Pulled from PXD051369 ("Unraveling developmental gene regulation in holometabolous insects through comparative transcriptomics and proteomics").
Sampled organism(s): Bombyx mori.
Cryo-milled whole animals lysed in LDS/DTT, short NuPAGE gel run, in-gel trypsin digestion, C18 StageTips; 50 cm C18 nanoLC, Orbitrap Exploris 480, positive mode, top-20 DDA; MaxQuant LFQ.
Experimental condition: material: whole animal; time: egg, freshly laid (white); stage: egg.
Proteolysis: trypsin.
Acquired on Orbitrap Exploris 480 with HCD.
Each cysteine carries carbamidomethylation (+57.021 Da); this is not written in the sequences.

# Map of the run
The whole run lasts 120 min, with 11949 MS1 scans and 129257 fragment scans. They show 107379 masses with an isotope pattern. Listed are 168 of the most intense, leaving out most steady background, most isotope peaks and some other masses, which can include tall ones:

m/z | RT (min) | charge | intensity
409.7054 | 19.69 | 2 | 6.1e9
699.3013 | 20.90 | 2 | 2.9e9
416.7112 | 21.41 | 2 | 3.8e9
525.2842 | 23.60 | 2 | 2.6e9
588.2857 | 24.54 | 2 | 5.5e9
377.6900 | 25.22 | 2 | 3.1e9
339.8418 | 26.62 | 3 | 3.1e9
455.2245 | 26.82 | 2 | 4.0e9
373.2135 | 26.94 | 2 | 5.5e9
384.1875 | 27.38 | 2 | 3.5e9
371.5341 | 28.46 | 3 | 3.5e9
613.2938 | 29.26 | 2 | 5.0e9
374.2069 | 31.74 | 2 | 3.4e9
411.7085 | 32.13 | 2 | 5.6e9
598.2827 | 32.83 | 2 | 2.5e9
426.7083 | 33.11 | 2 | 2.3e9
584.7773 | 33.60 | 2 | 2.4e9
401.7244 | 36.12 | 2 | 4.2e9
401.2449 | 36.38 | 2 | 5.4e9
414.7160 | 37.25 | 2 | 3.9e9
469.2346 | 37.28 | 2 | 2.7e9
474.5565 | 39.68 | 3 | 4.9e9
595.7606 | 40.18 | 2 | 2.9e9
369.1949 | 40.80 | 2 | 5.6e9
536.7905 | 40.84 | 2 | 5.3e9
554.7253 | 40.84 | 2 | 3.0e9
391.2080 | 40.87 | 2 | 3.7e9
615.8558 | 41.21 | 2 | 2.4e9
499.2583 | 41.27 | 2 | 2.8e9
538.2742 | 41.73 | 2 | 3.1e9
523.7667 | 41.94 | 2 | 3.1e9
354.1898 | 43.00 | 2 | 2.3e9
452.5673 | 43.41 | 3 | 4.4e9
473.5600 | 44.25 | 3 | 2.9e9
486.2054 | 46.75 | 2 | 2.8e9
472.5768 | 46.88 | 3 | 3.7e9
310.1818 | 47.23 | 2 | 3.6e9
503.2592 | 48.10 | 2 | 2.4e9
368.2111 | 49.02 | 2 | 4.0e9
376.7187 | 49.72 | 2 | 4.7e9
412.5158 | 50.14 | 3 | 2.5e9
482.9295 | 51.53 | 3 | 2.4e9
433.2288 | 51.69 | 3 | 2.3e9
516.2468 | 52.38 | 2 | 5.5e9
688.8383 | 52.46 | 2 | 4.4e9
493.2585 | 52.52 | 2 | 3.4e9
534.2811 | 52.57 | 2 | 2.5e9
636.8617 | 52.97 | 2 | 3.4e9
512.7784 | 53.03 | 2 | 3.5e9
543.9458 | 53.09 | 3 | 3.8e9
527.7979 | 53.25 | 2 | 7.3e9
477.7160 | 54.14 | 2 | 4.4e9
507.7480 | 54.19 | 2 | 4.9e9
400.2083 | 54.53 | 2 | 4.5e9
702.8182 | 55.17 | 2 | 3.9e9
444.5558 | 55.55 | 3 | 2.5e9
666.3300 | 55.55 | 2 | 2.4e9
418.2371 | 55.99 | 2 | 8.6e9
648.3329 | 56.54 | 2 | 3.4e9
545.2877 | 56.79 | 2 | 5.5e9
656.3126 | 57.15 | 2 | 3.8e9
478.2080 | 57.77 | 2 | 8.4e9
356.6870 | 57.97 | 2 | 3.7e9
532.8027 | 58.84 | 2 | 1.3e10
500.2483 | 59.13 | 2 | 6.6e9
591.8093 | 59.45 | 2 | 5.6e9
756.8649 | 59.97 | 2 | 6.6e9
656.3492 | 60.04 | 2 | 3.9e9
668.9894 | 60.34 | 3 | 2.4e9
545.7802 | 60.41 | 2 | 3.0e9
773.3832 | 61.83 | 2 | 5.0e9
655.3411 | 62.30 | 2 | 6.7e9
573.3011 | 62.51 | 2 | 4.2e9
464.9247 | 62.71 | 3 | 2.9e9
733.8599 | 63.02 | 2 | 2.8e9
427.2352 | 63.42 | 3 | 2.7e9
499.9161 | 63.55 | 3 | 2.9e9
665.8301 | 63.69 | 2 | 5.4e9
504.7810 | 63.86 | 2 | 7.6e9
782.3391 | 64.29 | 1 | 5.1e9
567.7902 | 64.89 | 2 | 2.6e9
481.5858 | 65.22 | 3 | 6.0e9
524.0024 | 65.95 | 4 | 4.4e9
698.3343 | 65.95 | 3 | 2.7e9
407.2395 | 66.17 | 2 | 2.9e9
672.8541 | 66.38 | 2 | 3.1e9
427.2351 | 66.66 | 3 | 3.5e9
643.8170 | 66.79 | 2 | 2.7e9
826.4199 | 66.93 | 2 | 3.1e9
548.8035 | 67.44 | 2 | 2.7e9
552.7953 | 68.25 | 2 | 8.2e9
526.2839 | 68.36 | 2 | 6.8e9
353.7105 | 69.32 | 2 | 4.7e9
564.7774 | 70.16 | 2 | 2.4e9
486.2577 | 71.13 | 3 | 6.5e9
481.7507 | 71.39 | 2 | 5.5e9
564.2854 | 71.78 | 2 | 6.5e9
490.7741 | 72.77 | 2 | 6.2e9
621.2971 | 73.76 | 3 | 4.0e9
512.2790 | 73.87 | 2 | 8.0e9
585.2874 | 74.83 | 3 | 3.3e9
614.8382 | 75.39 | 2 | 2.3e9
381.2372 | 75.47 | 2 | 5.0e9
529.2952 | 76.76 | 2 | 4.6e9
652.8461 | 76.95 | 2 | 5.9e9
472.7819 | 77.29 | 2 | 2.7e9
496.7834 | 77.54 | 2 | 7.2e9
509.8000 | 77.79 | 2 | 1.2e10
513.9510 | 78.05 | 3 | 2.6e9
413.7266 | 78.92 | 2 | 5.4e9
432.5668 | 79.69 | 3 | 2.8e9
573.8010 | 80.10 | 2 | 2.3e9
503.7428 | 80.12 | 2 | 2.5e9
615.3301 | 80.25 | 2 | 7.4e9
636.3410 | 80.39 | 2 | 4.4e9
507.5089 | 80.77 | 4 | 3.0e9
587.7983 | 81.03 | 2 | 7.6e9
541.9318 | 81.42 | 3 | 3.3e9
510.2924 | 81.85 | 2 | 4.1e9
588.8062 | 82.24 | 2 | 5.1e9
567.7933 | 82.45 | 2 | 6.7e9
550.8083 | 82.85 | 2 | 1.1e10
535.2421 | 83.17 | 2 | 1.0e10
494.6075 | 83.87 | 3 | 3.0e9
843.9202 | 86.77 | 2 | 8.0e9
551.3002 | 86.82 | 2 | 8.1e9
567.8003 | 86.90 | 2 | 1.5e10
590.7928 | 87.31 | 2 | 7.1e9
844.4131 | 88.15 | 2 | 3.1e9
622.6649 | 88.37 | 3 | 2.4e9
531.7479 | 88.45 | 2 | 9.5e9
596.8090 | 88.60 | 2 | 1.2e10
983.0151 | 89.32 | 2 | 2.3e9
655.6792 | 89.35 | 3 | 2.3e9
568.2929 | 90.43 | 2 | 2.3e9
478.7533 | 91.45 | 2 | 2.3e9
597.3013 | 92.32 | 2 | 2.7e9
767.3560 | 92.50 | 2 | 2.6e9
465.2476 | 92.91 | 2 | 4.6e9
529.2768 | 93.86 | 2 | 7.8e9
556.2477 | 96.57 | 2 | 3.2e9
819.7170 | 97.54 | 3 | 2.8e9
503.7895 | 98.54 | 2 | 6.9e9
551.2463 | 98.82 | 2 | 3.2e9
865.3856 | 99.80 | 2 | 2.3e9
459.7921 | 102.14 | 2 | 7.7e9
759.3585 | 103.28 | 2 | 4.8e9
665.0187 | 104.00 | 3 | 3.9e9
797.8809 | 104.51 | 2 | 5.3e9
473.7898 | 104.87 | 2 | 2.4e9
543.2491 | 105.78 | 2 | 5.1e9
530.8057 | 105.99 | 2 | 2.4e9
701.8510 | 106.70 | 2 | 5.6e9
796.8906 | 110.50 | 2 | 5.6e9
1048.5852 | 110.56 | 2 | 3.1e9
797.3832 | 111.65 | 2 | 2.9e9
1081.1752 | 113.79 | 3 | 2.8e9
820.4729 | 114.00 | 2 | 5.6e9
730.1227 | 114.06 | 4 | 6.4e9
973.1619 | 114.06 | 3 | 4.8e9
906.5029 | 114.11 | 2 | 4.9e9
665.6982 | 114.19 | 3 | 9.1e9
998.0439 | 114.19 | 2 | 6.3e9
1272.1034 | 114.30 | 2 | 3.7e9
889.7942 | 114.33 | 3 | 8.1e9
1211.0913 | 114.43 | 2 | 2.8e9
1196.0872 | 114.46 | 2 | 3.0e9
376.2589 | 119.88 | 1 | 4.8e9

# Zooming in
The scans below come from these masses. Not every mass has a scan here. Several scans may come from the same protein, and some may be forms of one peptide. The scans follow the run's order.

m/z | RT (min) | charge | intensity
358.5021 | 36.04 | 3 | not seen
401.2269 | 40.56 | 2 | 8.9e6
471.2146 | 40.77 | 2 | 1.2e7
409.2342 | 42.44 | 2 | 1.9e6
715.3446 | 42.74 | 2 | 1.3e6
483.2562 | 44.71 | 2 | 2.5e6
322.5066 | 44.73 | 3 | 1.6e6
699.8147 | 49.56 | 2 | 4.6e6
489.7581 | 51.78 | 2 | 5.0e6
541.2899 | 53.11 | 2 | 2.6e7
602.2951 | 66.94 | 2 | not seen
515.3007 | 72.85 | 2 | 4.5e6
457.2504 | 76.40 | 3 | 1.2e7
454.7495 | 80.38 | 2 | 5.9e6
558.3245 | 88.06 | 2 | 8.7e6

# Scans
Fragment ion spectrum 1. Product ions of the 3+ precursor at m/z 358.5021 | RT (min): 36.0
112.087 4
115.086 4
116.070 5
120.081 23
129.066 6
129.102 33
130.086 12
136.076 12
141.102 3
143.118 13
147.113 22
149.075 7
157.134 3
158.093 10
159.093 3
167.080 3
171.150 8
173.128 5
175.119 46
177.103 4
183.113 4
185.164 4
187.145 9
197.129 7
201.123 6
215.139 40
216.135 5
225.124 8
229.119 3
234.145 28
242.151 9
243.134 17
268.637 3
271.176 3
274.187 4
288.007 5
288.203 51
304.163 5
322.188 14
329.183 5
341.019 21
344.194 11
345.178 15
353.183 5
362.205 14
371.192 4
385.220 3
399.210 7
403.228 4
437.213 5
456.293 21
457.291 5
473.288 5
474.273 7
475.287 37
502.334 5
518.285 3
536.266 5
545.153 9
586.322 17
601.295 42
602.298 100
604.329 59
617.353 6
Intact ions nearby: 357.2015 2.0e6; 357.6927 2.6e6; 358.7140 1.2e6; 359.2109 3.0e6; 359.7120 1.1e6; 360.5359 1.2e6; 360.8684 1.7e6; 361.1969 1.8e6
Call: AGFDFHHSR, probability 90%
Fragment ions: {"immonium R-NH3": 112.09, "immonium F": 120.08, "b2": 129.07, "y1-NH3": 158.09, "y1": 175.12, "y4 2+": 268.64, "y3": 399.21, "y4": 536.27}

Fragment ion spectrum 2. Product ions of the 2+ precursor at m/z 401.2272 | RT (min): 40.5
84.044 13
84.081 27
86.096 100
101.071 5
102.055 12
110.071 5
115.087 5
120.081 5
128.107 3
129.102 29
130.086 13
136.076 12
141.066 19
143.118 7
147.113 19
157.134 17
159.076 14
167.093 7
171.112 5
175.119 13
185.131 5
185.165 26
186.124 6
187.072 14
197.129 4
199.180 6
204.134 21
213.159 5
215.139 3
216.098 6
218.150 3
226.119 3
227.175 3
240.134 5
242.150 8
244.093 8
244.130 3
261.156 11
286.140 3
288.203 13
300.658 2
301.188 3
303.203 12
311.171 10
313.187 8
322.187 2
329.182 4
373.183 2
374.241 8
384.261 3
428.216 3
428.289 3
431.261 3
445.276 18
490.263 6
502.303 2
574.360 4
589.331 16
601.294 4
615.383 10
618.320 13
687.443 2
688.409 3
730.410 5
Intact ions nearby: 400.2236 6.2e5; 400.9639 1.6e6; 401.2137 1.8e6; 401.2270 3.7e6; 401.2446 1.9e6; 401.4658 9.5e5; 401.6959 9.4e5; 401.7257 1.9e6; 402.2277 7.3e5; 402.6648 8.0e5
Call: ADGAINLK, probability 90%
Fragment ions: {"immonium K-NH3": 84.08, "immonium L/I": 86.10, "y1-H2O": 129.10, "y1-NH3": 130.09, "y1": 147.11, "a2": 159.08, "b2": 187.07, "a3": 216.10, "internal-GAI": 242.15, "b3": 244.09, "y3": 374.24, "b5": 428.22, "y6": 615.38, "y7": 730.41}

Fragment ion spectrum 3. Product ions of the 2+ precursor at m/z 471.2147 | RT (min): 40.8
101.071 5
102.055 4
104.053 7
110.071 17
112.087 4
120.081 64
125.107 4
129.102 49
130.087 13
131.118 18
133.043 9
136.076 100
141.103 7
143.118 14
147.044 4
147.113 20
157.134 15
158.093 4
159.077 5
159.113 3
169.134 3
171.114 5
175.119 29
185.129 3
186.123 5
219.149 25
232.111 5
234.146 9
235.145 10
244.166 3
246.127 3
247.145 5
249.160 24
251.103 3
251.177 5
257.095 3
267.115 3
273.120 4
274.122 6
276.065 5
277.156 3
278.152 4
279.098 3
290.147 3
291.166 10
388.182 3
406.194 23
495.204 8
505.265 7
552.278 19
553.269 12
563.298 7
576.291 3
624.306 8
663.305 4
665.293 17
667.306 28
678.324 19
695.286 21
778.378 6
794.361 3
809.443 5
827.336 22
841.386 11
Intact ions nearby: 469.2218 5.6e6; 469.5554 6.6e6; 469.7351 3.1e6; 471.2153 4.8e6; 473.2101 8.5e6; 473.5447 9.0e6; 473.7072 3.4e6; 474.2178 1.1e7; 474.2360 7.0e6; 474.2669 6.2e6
Call: FVAEGCMK, probability 85%; or LCDYVDR with an M+1 precursor, probability 10%
More than one sequence is compatible with the scan.
Fragment ions (top candidate): {"immonium E": 102.06, "immonium M": 104.05, "immonium F": 120.08, "y1-H2O": 129.10, "y1-NH3": 130.09, "immonium C(cam)": 133.04, "y1": 147.11, "a2": 219.15, "b2": 247.15, "y2": 278.15, "y4": 495.20, "y6": 695.29, "y7": 794.36}
Another precursor seems to contribute: YLCVDGSK/2 at m/z 471.22, with y2 234.15, b2 277.16, y3 291.17, y4 406.19, y5 505.27, y6 665.29, y7 778.38

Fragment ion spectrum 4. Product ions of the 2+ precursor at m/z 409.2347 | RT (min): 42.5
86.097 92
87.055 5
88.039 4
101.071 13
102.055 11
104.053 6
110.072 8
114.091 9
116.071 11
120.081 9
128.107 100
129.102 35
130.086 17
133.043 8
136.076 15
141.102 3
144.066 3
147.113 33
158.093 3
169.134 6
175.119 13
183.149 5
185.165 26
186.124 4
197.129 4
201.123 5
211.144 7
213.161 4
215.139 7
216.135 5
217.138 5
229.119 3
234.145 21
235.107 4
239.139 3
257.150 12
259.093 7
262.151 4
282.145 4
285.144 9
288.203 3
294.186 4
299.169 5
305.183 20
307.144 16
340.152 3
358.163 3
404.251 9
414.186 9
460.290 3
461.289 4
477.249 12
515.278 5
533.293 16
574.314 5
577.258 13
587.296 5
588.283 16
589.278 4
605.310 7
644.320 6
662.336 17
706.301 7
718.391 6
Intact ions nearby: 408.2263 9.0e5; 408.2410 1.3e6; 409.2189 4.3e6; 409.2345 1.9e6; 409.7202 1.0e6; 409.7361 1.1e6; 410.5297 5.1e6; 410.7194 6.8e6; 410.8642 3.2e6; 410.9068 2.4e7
Call: VLQGLCK, probability 90%
Fragment ions: {"immonium L/I": 86.10, "immonium Q": 101.07, "y1-H2O": 129.10, "y1-NH3": 130.09, "immonium C(cam)": 133.04, "y1": 147.11, "a2": 185.17, "b2": 213.16, "y2": 307.14, "y4": 477.25, "y5-NH3": 588.28, "y5": 605.31, "y6": 718.39}

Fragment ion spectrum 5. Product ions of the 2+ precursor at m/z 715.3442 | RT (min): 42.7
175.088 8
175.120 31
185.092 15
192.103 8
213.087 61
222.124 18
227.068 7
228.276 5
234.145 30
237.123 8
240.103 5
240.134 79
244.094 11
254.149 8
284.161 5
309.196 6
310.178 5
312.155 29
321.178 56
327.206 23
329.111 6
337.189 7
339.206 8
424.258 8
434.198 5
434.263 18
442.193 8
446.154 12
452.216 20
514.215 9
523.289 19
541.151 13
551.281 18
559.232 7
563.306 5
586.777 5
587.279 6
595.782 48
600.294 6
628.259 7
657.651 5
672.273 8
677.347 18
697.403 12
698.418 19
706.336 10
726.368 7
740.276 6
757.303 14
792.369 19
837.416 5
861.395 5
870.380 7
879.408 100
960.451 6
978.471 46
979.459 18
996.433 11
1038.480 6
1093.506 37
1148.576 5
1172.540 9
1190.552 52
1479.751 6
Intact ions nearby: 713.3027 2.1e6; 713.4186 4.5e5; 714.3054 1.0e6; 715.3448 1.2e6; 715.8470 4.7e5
Call: [Gln->pyro-Glu]-QKPDVSDNEISSK, probability 99%
Fragment ions: {"internal-PD-CO": 185.09, "internal-PD": 213.09, "b2-H2O": 222.12, "y2": 234.15, "b2": 240.13, "internal-NE": 244.09, "a3": 309.20, "internal-PDV": 312.16, "y3": 321.18, "b3": 337.19, "b8 2+": 434.20, "y4": 434.26, "internal-SDNE": 446.15, "b4": 452.22, "internal-PDVSD": 514.22, "a5": 523.29, "b5": 551.28, "y5": 563.31, "y11-H2O 2+": 586.78, "y11-H2O 2+ isotope": 587.28, "y11 2+": 595.78, "internal-PDVSDN": 628.26, "y6": 677.35, "precursor-H2O 2+": 706.34, "y7": 792.37, "y8-H2O": 861.40, "y8": 879.41, "y9": 978.47, "b9": 996.43, "y10": 1093.51, "y11-H2O": 1172.54, "y11": 1190.55}

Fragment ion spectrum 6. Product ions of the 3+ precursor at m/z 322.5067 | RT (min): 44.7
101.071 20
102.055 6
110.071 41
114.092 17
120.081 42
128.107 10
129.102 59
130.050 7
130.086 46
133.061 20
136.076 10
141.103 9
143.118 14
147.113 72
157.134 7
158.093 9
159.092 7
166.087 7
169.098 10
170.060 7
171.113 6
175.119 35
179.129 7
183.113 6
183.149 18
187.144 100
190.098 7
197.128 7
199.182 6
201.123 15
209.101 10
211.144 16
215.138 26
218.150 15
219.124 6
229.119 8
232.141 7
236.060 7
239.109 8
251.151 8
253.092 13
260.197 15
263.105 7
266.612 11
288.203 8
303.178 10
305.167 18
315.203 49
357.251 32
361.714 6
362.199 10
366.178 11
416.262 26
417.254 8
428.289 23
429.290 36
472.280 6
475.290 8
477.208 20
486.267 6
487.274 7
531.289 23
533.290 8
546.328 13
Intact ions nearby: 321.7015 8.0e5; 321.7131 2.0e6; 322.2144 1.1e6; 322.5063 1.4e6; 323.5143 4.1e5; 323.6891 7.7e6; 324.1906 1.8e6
Call: DQLHDPLK, probability 99%
Fragment ions: {"immonium Q": 101.07, "immonium H": 110.07, "y1-H2O": 129.10, "y1-NH3": 130.09, "y1": 147.11, "y3 2+": 179.13, "b4-NH3 2+": 239.11, "y2": 260.20, "y5 2+": 305.17, "y3": 357.25, "y6 2+": 361.71, "internal-LHD": 366.18, "y4": 472.28, "b4-NH3": 477.21}

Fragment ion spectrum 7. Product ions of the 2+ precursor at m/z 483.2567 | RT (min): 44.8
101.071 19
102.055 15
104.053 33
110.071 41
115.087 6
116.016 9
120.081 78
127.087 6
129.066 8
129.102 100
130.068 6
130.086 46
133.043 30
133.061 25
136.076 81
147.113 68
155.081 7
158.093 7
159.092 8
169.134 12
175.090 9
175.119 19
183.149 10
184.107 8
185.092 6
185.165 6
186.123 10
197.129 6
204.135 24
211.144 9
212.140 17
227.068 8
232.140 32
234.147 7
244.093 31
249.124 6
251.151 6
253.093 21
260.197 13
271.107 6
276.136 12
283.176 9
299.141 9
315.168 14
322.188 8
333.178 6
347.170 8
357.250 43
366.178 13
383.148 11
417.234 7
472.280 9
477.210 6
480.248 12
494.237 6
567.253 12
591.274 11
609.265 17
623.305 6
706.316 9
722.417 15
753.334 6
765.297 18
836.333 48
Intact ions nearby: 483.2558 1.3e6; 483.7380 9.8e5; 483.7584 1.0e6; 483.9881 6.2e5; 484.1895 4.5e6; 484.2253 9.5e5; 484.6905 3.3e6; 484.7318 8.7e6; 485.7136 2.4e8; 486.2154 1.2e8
Same neutral mass as scan 6, in a different charge state and at about the same time. The peaks in common include that scan's y1, y2, y3 and y4.
Call: DQLHDPLK, probability 99%
Fragment ions: {"immonium Q": 101.07, "immonium H": 110.07, "y1-H2O": 129.10, "y1-NH3": 130.09, "y1": 147.11, "b2-NH3": 227.07, "b2": 244.09, "y2": 260.20, "y3": 357.25, "internal-LHD": 366.18, "y7-NH3 2+": 417.23, "y4": 472.28, "b4-NH3": 477.21, "b4": 494.24, "b5": 609.27, "b6": 706.32, "y6": 722.42}

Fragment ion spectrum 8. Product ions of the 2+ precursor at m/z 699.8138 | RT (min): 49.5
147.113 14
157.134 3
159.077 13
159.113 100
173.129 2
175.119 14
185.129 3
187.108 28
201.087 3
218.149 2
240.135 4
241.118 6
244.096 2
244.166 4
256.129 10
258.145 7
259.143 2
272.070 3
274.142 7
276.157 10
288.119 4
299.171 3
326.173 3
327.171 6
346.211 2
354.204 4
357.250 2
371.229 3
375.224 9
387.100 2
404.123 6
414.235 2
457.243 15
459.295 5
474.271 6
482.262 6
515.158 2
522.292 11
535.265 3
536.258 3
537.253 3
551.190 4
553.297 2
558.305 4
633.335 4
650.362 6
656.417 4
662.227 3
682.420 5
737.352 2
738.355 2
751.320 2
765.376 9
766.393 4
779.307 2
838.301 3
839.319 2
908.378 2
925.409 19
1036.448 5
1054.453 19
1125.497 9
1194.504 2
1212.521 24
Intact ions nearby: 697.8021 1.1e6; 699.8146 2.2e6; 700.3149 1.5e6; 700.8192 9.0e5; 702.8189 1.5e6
Call: SVSAECDQFVEK, probability 99%
Fragment ions: {"y1": 147.11, "internal-SA": 159.08, "a2": 159.11, "b2": 187.11, "internal-AE": 201.09, "b3-H2O": 256.13, "y2-H2O": 258.15, "b3": 274.14, "y2": 276.16, "internal-SAE": 288.12, "b4-H2O": 327.17, "y3": 375.22, "internal-CDQ": 404.12, "y4": 522.29, "internal-CDQF": 551.19, "y6": 765.38, "y7-NH3": 908.38, "y7": 925.41, "y8-H2O": 1036.45, "y8": 1054.45, "y9": 1125.50, "y10-H2O": 1194.50, "y10": 1212.52}

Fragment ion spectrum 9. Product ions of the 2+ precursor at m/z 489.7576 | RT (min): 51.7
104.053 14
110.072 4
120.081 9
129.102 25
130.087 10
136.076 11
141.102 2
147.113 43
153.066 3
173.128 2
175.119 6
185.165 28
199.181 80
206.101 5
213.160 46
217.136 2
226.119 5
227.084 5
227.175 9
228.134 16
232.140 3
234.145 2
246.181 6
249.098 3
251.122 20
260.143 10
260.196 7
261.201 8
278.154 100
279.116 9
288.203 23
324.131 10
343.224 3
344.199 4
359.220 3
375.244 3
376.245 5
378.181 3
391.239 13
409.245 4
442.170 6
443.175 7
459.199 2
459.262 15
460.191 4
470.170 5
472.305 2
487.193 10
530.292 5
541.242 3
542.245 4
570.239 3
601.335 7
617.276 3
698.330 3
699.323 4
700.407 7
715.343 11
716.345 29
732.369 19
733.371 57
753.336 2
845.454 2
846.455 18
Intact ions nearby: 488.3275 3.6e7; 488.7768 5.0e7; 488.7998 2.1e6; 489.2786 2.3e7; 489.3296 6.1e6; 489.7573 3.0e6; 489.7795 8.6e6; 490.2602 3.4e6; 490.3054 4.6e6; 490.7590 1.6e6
Call: MFVAAPQSK, probability 99%
Fragment ions: {"immonium M": 104.05, "immonium F": 120.08, "y1-H2O": 129.10, "y1-NH3": 130.09, "y1": 147.11, "y2": 234.15, "a2": 251.12, "b2": 279.12, "y3-H2O": 344.20, "b3": 378.18, "y4": 459.26, "y5": 530.29, "y6": 601.34, "y7": 700.41}

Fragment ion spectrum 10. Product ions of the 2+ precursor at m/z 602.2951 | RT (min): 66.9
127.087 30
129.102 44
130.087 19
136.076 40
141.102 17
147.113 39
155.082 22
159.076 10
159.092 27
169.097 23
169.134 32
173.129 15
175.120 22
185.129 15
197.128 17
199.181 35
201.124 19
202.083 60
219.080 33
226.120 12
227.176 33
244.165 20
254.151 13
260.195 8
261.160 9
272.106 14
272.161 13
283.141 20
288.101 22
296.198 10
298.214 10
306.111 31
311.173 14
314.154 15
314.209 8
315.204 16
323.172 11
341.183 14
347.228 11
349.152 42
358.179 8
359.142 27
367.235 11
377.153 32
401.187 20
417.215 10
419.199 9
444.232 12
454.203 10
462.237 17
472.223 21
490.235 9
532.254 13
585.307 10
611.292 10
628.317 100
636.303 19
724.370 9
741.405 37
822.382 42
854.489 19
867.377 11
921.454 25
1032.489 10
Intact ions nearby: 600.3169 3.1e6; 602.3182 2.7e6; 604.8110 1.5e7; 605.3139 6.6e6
Call: GPQVWCESLK, probability 99%
Fragment ions: {"a2": 127.09, "y1-H2O": 129.10, "y1-NH3": 130.09, "y1": 147.11, "b2": 155.08, "immonium W": 159.09, "y2": 260.20, "b3": 283.14, "y3": 347.23, "y5": 636.30, "y6": 822.38, "y7": 921.45, "y8-NH3": 1032.49}

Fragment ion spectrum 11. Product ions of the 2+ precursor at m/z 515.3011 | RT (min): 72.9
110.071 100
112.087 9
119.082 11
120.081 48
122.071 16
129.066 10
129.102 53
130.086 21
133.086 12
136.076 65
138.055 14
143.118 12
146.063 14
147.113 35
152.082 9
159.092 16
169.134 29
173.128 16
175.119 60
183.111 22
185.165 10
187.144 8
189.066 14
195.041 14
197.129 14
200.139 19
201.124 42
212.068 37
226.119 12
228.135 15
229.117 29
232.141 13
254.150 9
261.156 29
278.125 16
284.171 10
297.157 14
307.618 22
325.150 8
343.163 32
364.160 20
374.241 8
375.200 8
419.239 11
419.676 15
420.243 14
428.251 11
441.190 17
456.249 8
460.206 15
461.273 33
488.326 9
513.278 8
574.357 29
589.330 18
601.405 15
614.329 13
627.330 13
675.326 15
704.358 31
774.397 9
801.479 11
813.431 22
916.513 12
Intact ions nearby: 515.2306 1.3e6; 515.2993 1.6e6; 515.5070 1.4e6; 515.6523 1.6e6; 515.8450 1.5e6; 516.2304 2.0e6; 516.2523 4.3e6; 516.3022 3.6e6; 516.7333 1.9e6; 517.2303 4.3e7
Call: LDNIISLNK, probability 99%
Fragment ions: {"y1-H2O": 129.10, "y1-NH3": 130.09, "y1": 147.11, "a2": 201.12, "b2": 229.12, "y2": 261.16, "b3-H2O": 325.15, "b3": 343.16, "y3": 374.24, "a4": 428.25, "b4": 456.25, "y4": 461.27, "y5": 574.36, "y7": 801.48, "y8": 916.51}

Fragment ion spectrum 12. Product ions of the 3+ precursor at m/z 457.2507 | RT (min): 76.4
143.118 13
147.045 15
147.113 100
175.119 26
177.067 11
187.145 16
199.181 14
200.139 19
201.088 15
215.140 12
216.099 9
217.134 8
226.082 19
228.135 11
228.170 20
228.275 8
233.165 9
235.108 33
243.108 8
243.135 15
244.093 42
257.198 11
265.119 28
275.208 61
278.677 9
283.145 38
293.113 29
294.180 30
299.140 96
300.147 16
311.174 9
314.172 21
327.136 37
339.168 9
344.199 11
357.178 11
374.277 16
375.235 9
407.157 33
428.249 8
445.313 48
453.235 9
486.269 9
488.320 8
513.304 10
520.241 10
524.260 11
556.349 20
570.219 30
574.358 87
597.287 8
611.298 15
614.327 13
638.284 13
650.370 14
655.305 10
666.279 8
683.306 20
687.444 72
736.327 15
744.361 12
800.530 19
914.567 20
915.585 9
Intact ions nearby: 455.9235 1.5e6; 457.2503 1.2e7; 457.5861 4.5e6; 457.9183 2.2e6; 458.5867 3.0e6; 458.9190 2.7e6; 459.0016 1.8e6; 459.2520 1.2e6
Call: YYENILEAVKK, probability 99%
Fragment ions: {"y1": 147.11, "internal-NI-CO": 200.14, "internal-EA": 201.09, "internal-LE-CO": 215.14, "internal-EN-CO": 216.10, "internal-EN-H2O": 226.08, "internal-NI": 228.14, "internal-VK": 228.17, "internal-LE": 243.14, "internal-EN": 244.09, "y2-H2O": 257.20, "internal-YE-CO": 265.12, "y2": 275.21, "y5-H2O 2+": 278.68, "internal-YE": 293.11, "a2": 299.14, "internal-LEA": 314.17, "b2": 327.14, "internal-ENI-H2O": 339.17, "internal-ENI": 357.18, "y3": 374.28, "internal-YEN": 407.16, "internal-EAVK": 428.25, "y4": 445.31, "y9-H2O 2+": 513.30, "internal-YENI": 520.24, "y5-H2O": 556.35, "b4": 570.22, "y5": 574.36, "b5-NH3": 666.28, "b5": 683.31, "y6": 687.44, "y7": 800.53, "y8": 914.57}

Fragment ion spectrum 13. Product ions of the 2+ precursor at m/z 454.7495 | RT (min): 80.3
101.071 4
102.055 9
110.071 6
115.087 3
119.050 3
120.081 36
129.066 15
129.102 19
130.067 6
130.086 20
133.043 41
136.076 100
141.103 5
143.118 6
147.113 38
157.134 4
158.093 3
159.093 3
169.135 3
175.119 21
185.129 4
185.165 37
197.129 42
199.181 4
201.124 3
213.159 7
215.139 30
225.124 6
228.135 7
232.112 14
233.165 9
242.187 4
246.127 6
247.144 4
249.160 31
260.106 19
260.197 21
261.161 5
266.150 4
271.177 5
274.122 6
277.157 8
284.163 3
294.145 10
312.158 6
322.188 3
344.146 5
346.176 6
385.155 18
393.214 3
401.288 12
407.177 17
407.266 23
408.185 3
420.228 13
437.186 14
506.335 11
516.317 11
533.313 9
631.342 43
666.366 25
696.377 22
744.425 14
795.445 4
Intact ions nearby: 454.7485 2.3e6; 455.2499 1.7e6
Call: EICVFLK, probability 90%
Fragment ions: {"a1": 102.06, "immonium F": 120.08, "y1-H2O": 129.10, "y1-NH3": 130.09, "immonium C(cam)": 133.04, "y1": 147.11, "a2": 215.14, "b2-H2O": 225.12, "y2-H2O": 242.19, "y2": 260.20, "b3-H2O": 385.16, "internal-CVF": 407.18, "y3": 407.27, "y4": 506.34, "y5": 666.37}

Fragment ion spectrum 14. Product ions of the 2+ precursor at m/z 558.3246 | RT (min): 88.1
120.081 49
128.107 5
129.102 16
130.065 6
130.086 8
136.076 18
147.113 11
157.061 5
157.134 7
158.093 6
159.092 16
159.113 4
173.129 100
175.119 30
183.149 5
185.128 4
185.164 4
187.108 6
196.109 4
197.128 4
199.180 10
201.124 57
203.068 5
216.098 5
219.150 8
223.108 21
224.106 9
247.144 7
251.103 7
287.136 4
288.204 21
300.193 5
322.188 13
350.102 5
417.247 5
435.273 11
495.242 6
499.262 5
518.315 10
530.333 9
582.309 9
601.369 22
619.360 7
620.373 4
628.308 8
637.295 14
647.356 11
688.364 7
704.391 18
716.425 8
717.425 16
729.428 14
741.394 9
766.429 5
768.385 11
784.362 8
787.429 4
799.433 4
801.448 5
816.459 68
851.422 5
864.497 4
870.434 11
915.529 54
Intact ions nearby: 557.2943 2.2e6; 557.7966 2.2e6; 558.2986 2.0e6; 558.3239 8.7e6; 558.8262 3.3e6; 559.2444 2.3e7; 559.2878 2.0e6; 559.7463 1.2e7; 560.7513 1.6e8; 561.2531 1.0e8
Call: SIVSQALELR, probability 99%
Fragment ions: {"internal-AL-CO": 157.13, "y1-NH3": 158.09, "internal-VS-CO": 159.11, "a2": 173.13, "y1": 175.12, "internal-AL": 185.13, "internal-VS": 187.11, "b2": 201.12, "internal-SQ": 216.10, "internal-SQA": 287.14, "y2": 288.20, "b3": 300.19, "y3": 417.25, "y4": 530.33, "y5": 601.37, "y6": 729.43, "y7-NH3": 799.43, "y7": 816.46, "y8": 915.53}
Another precursor seems to contribute: SDM[Oxidation]WM[Oxidation]IFR/2 at m/z 559.25, with b2 203.07, y2 322.19, b3 350.10, y3 435.27, y4 582.31, y5 768.39

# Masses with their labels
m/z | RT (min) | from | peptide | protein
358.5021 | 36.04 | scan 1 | AGFDFHHSR | Nudix hydrolase domain-containing protein (A0A8R2AQ90)
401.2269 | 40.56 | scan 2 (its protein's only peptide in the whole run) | ADGAINLK | Ig-like domain-containing protein (A0A8R2G9K4) (rests on one peptide)
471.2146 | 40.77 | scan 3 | FVAEGCMK | Saposin-like protein (E7E2K2)
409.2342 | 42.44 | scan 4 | VLQGLCK | Saposin-like protein (E7E2K2)
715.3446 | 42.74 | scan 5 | [Gln->pyro-Glu]-QKPDVSDNEISSK | Saposin-like protein (E7E2K2)
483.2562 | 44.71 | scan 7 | DQLHDPLK | Saposin-like protein (E7E2K2)
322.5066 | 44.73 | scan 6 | DQLHDPLK | Saposin-like protein (E7E2K2)
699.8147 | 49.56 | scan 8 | SVSAECDQFVEK | Saposin-like protein (E7E2K2)
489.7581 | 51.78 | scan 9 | MFVAAPQSK | Saposin-like protein (E7E2K2)
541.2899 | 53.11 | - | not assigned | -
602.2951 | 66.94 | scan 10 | GPQVWCESLK | Saposin-like protein (E7E2K2)
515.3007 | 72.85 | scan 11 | LDNIISLNK | Saposin-like protein (E7E2K2)
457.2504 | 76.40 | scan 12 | YYENILEAVKK | Saposin-like protein (E7E2K2)
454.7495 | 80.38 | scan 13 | EICVFLK | Saposin-like protein (E7E2K2)
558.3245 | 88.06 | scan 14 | SIVSQALELR | Nudix hydrolase domain-containing protein (A0A8R2AQ90)

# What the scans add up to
- Scans 1 and 14: 2 peptides of Nudix hydrolase domain-containing protein (101736441, A0A8R2AQ90). These scans cover residues 66-74 and 219-228 of its 260 residues.
- Scans 3, 4, 5, 6, 7, 8, 9, 10, 11, 12 and 13: 10 peptides of Saposin-like protein (E7E2K2). These scans cover residues 33-42, 61-73, 149-157, 255-262, 360-370, 437-443, 539-547, 706-712, 716-723 and 824-835 of its 965 residues.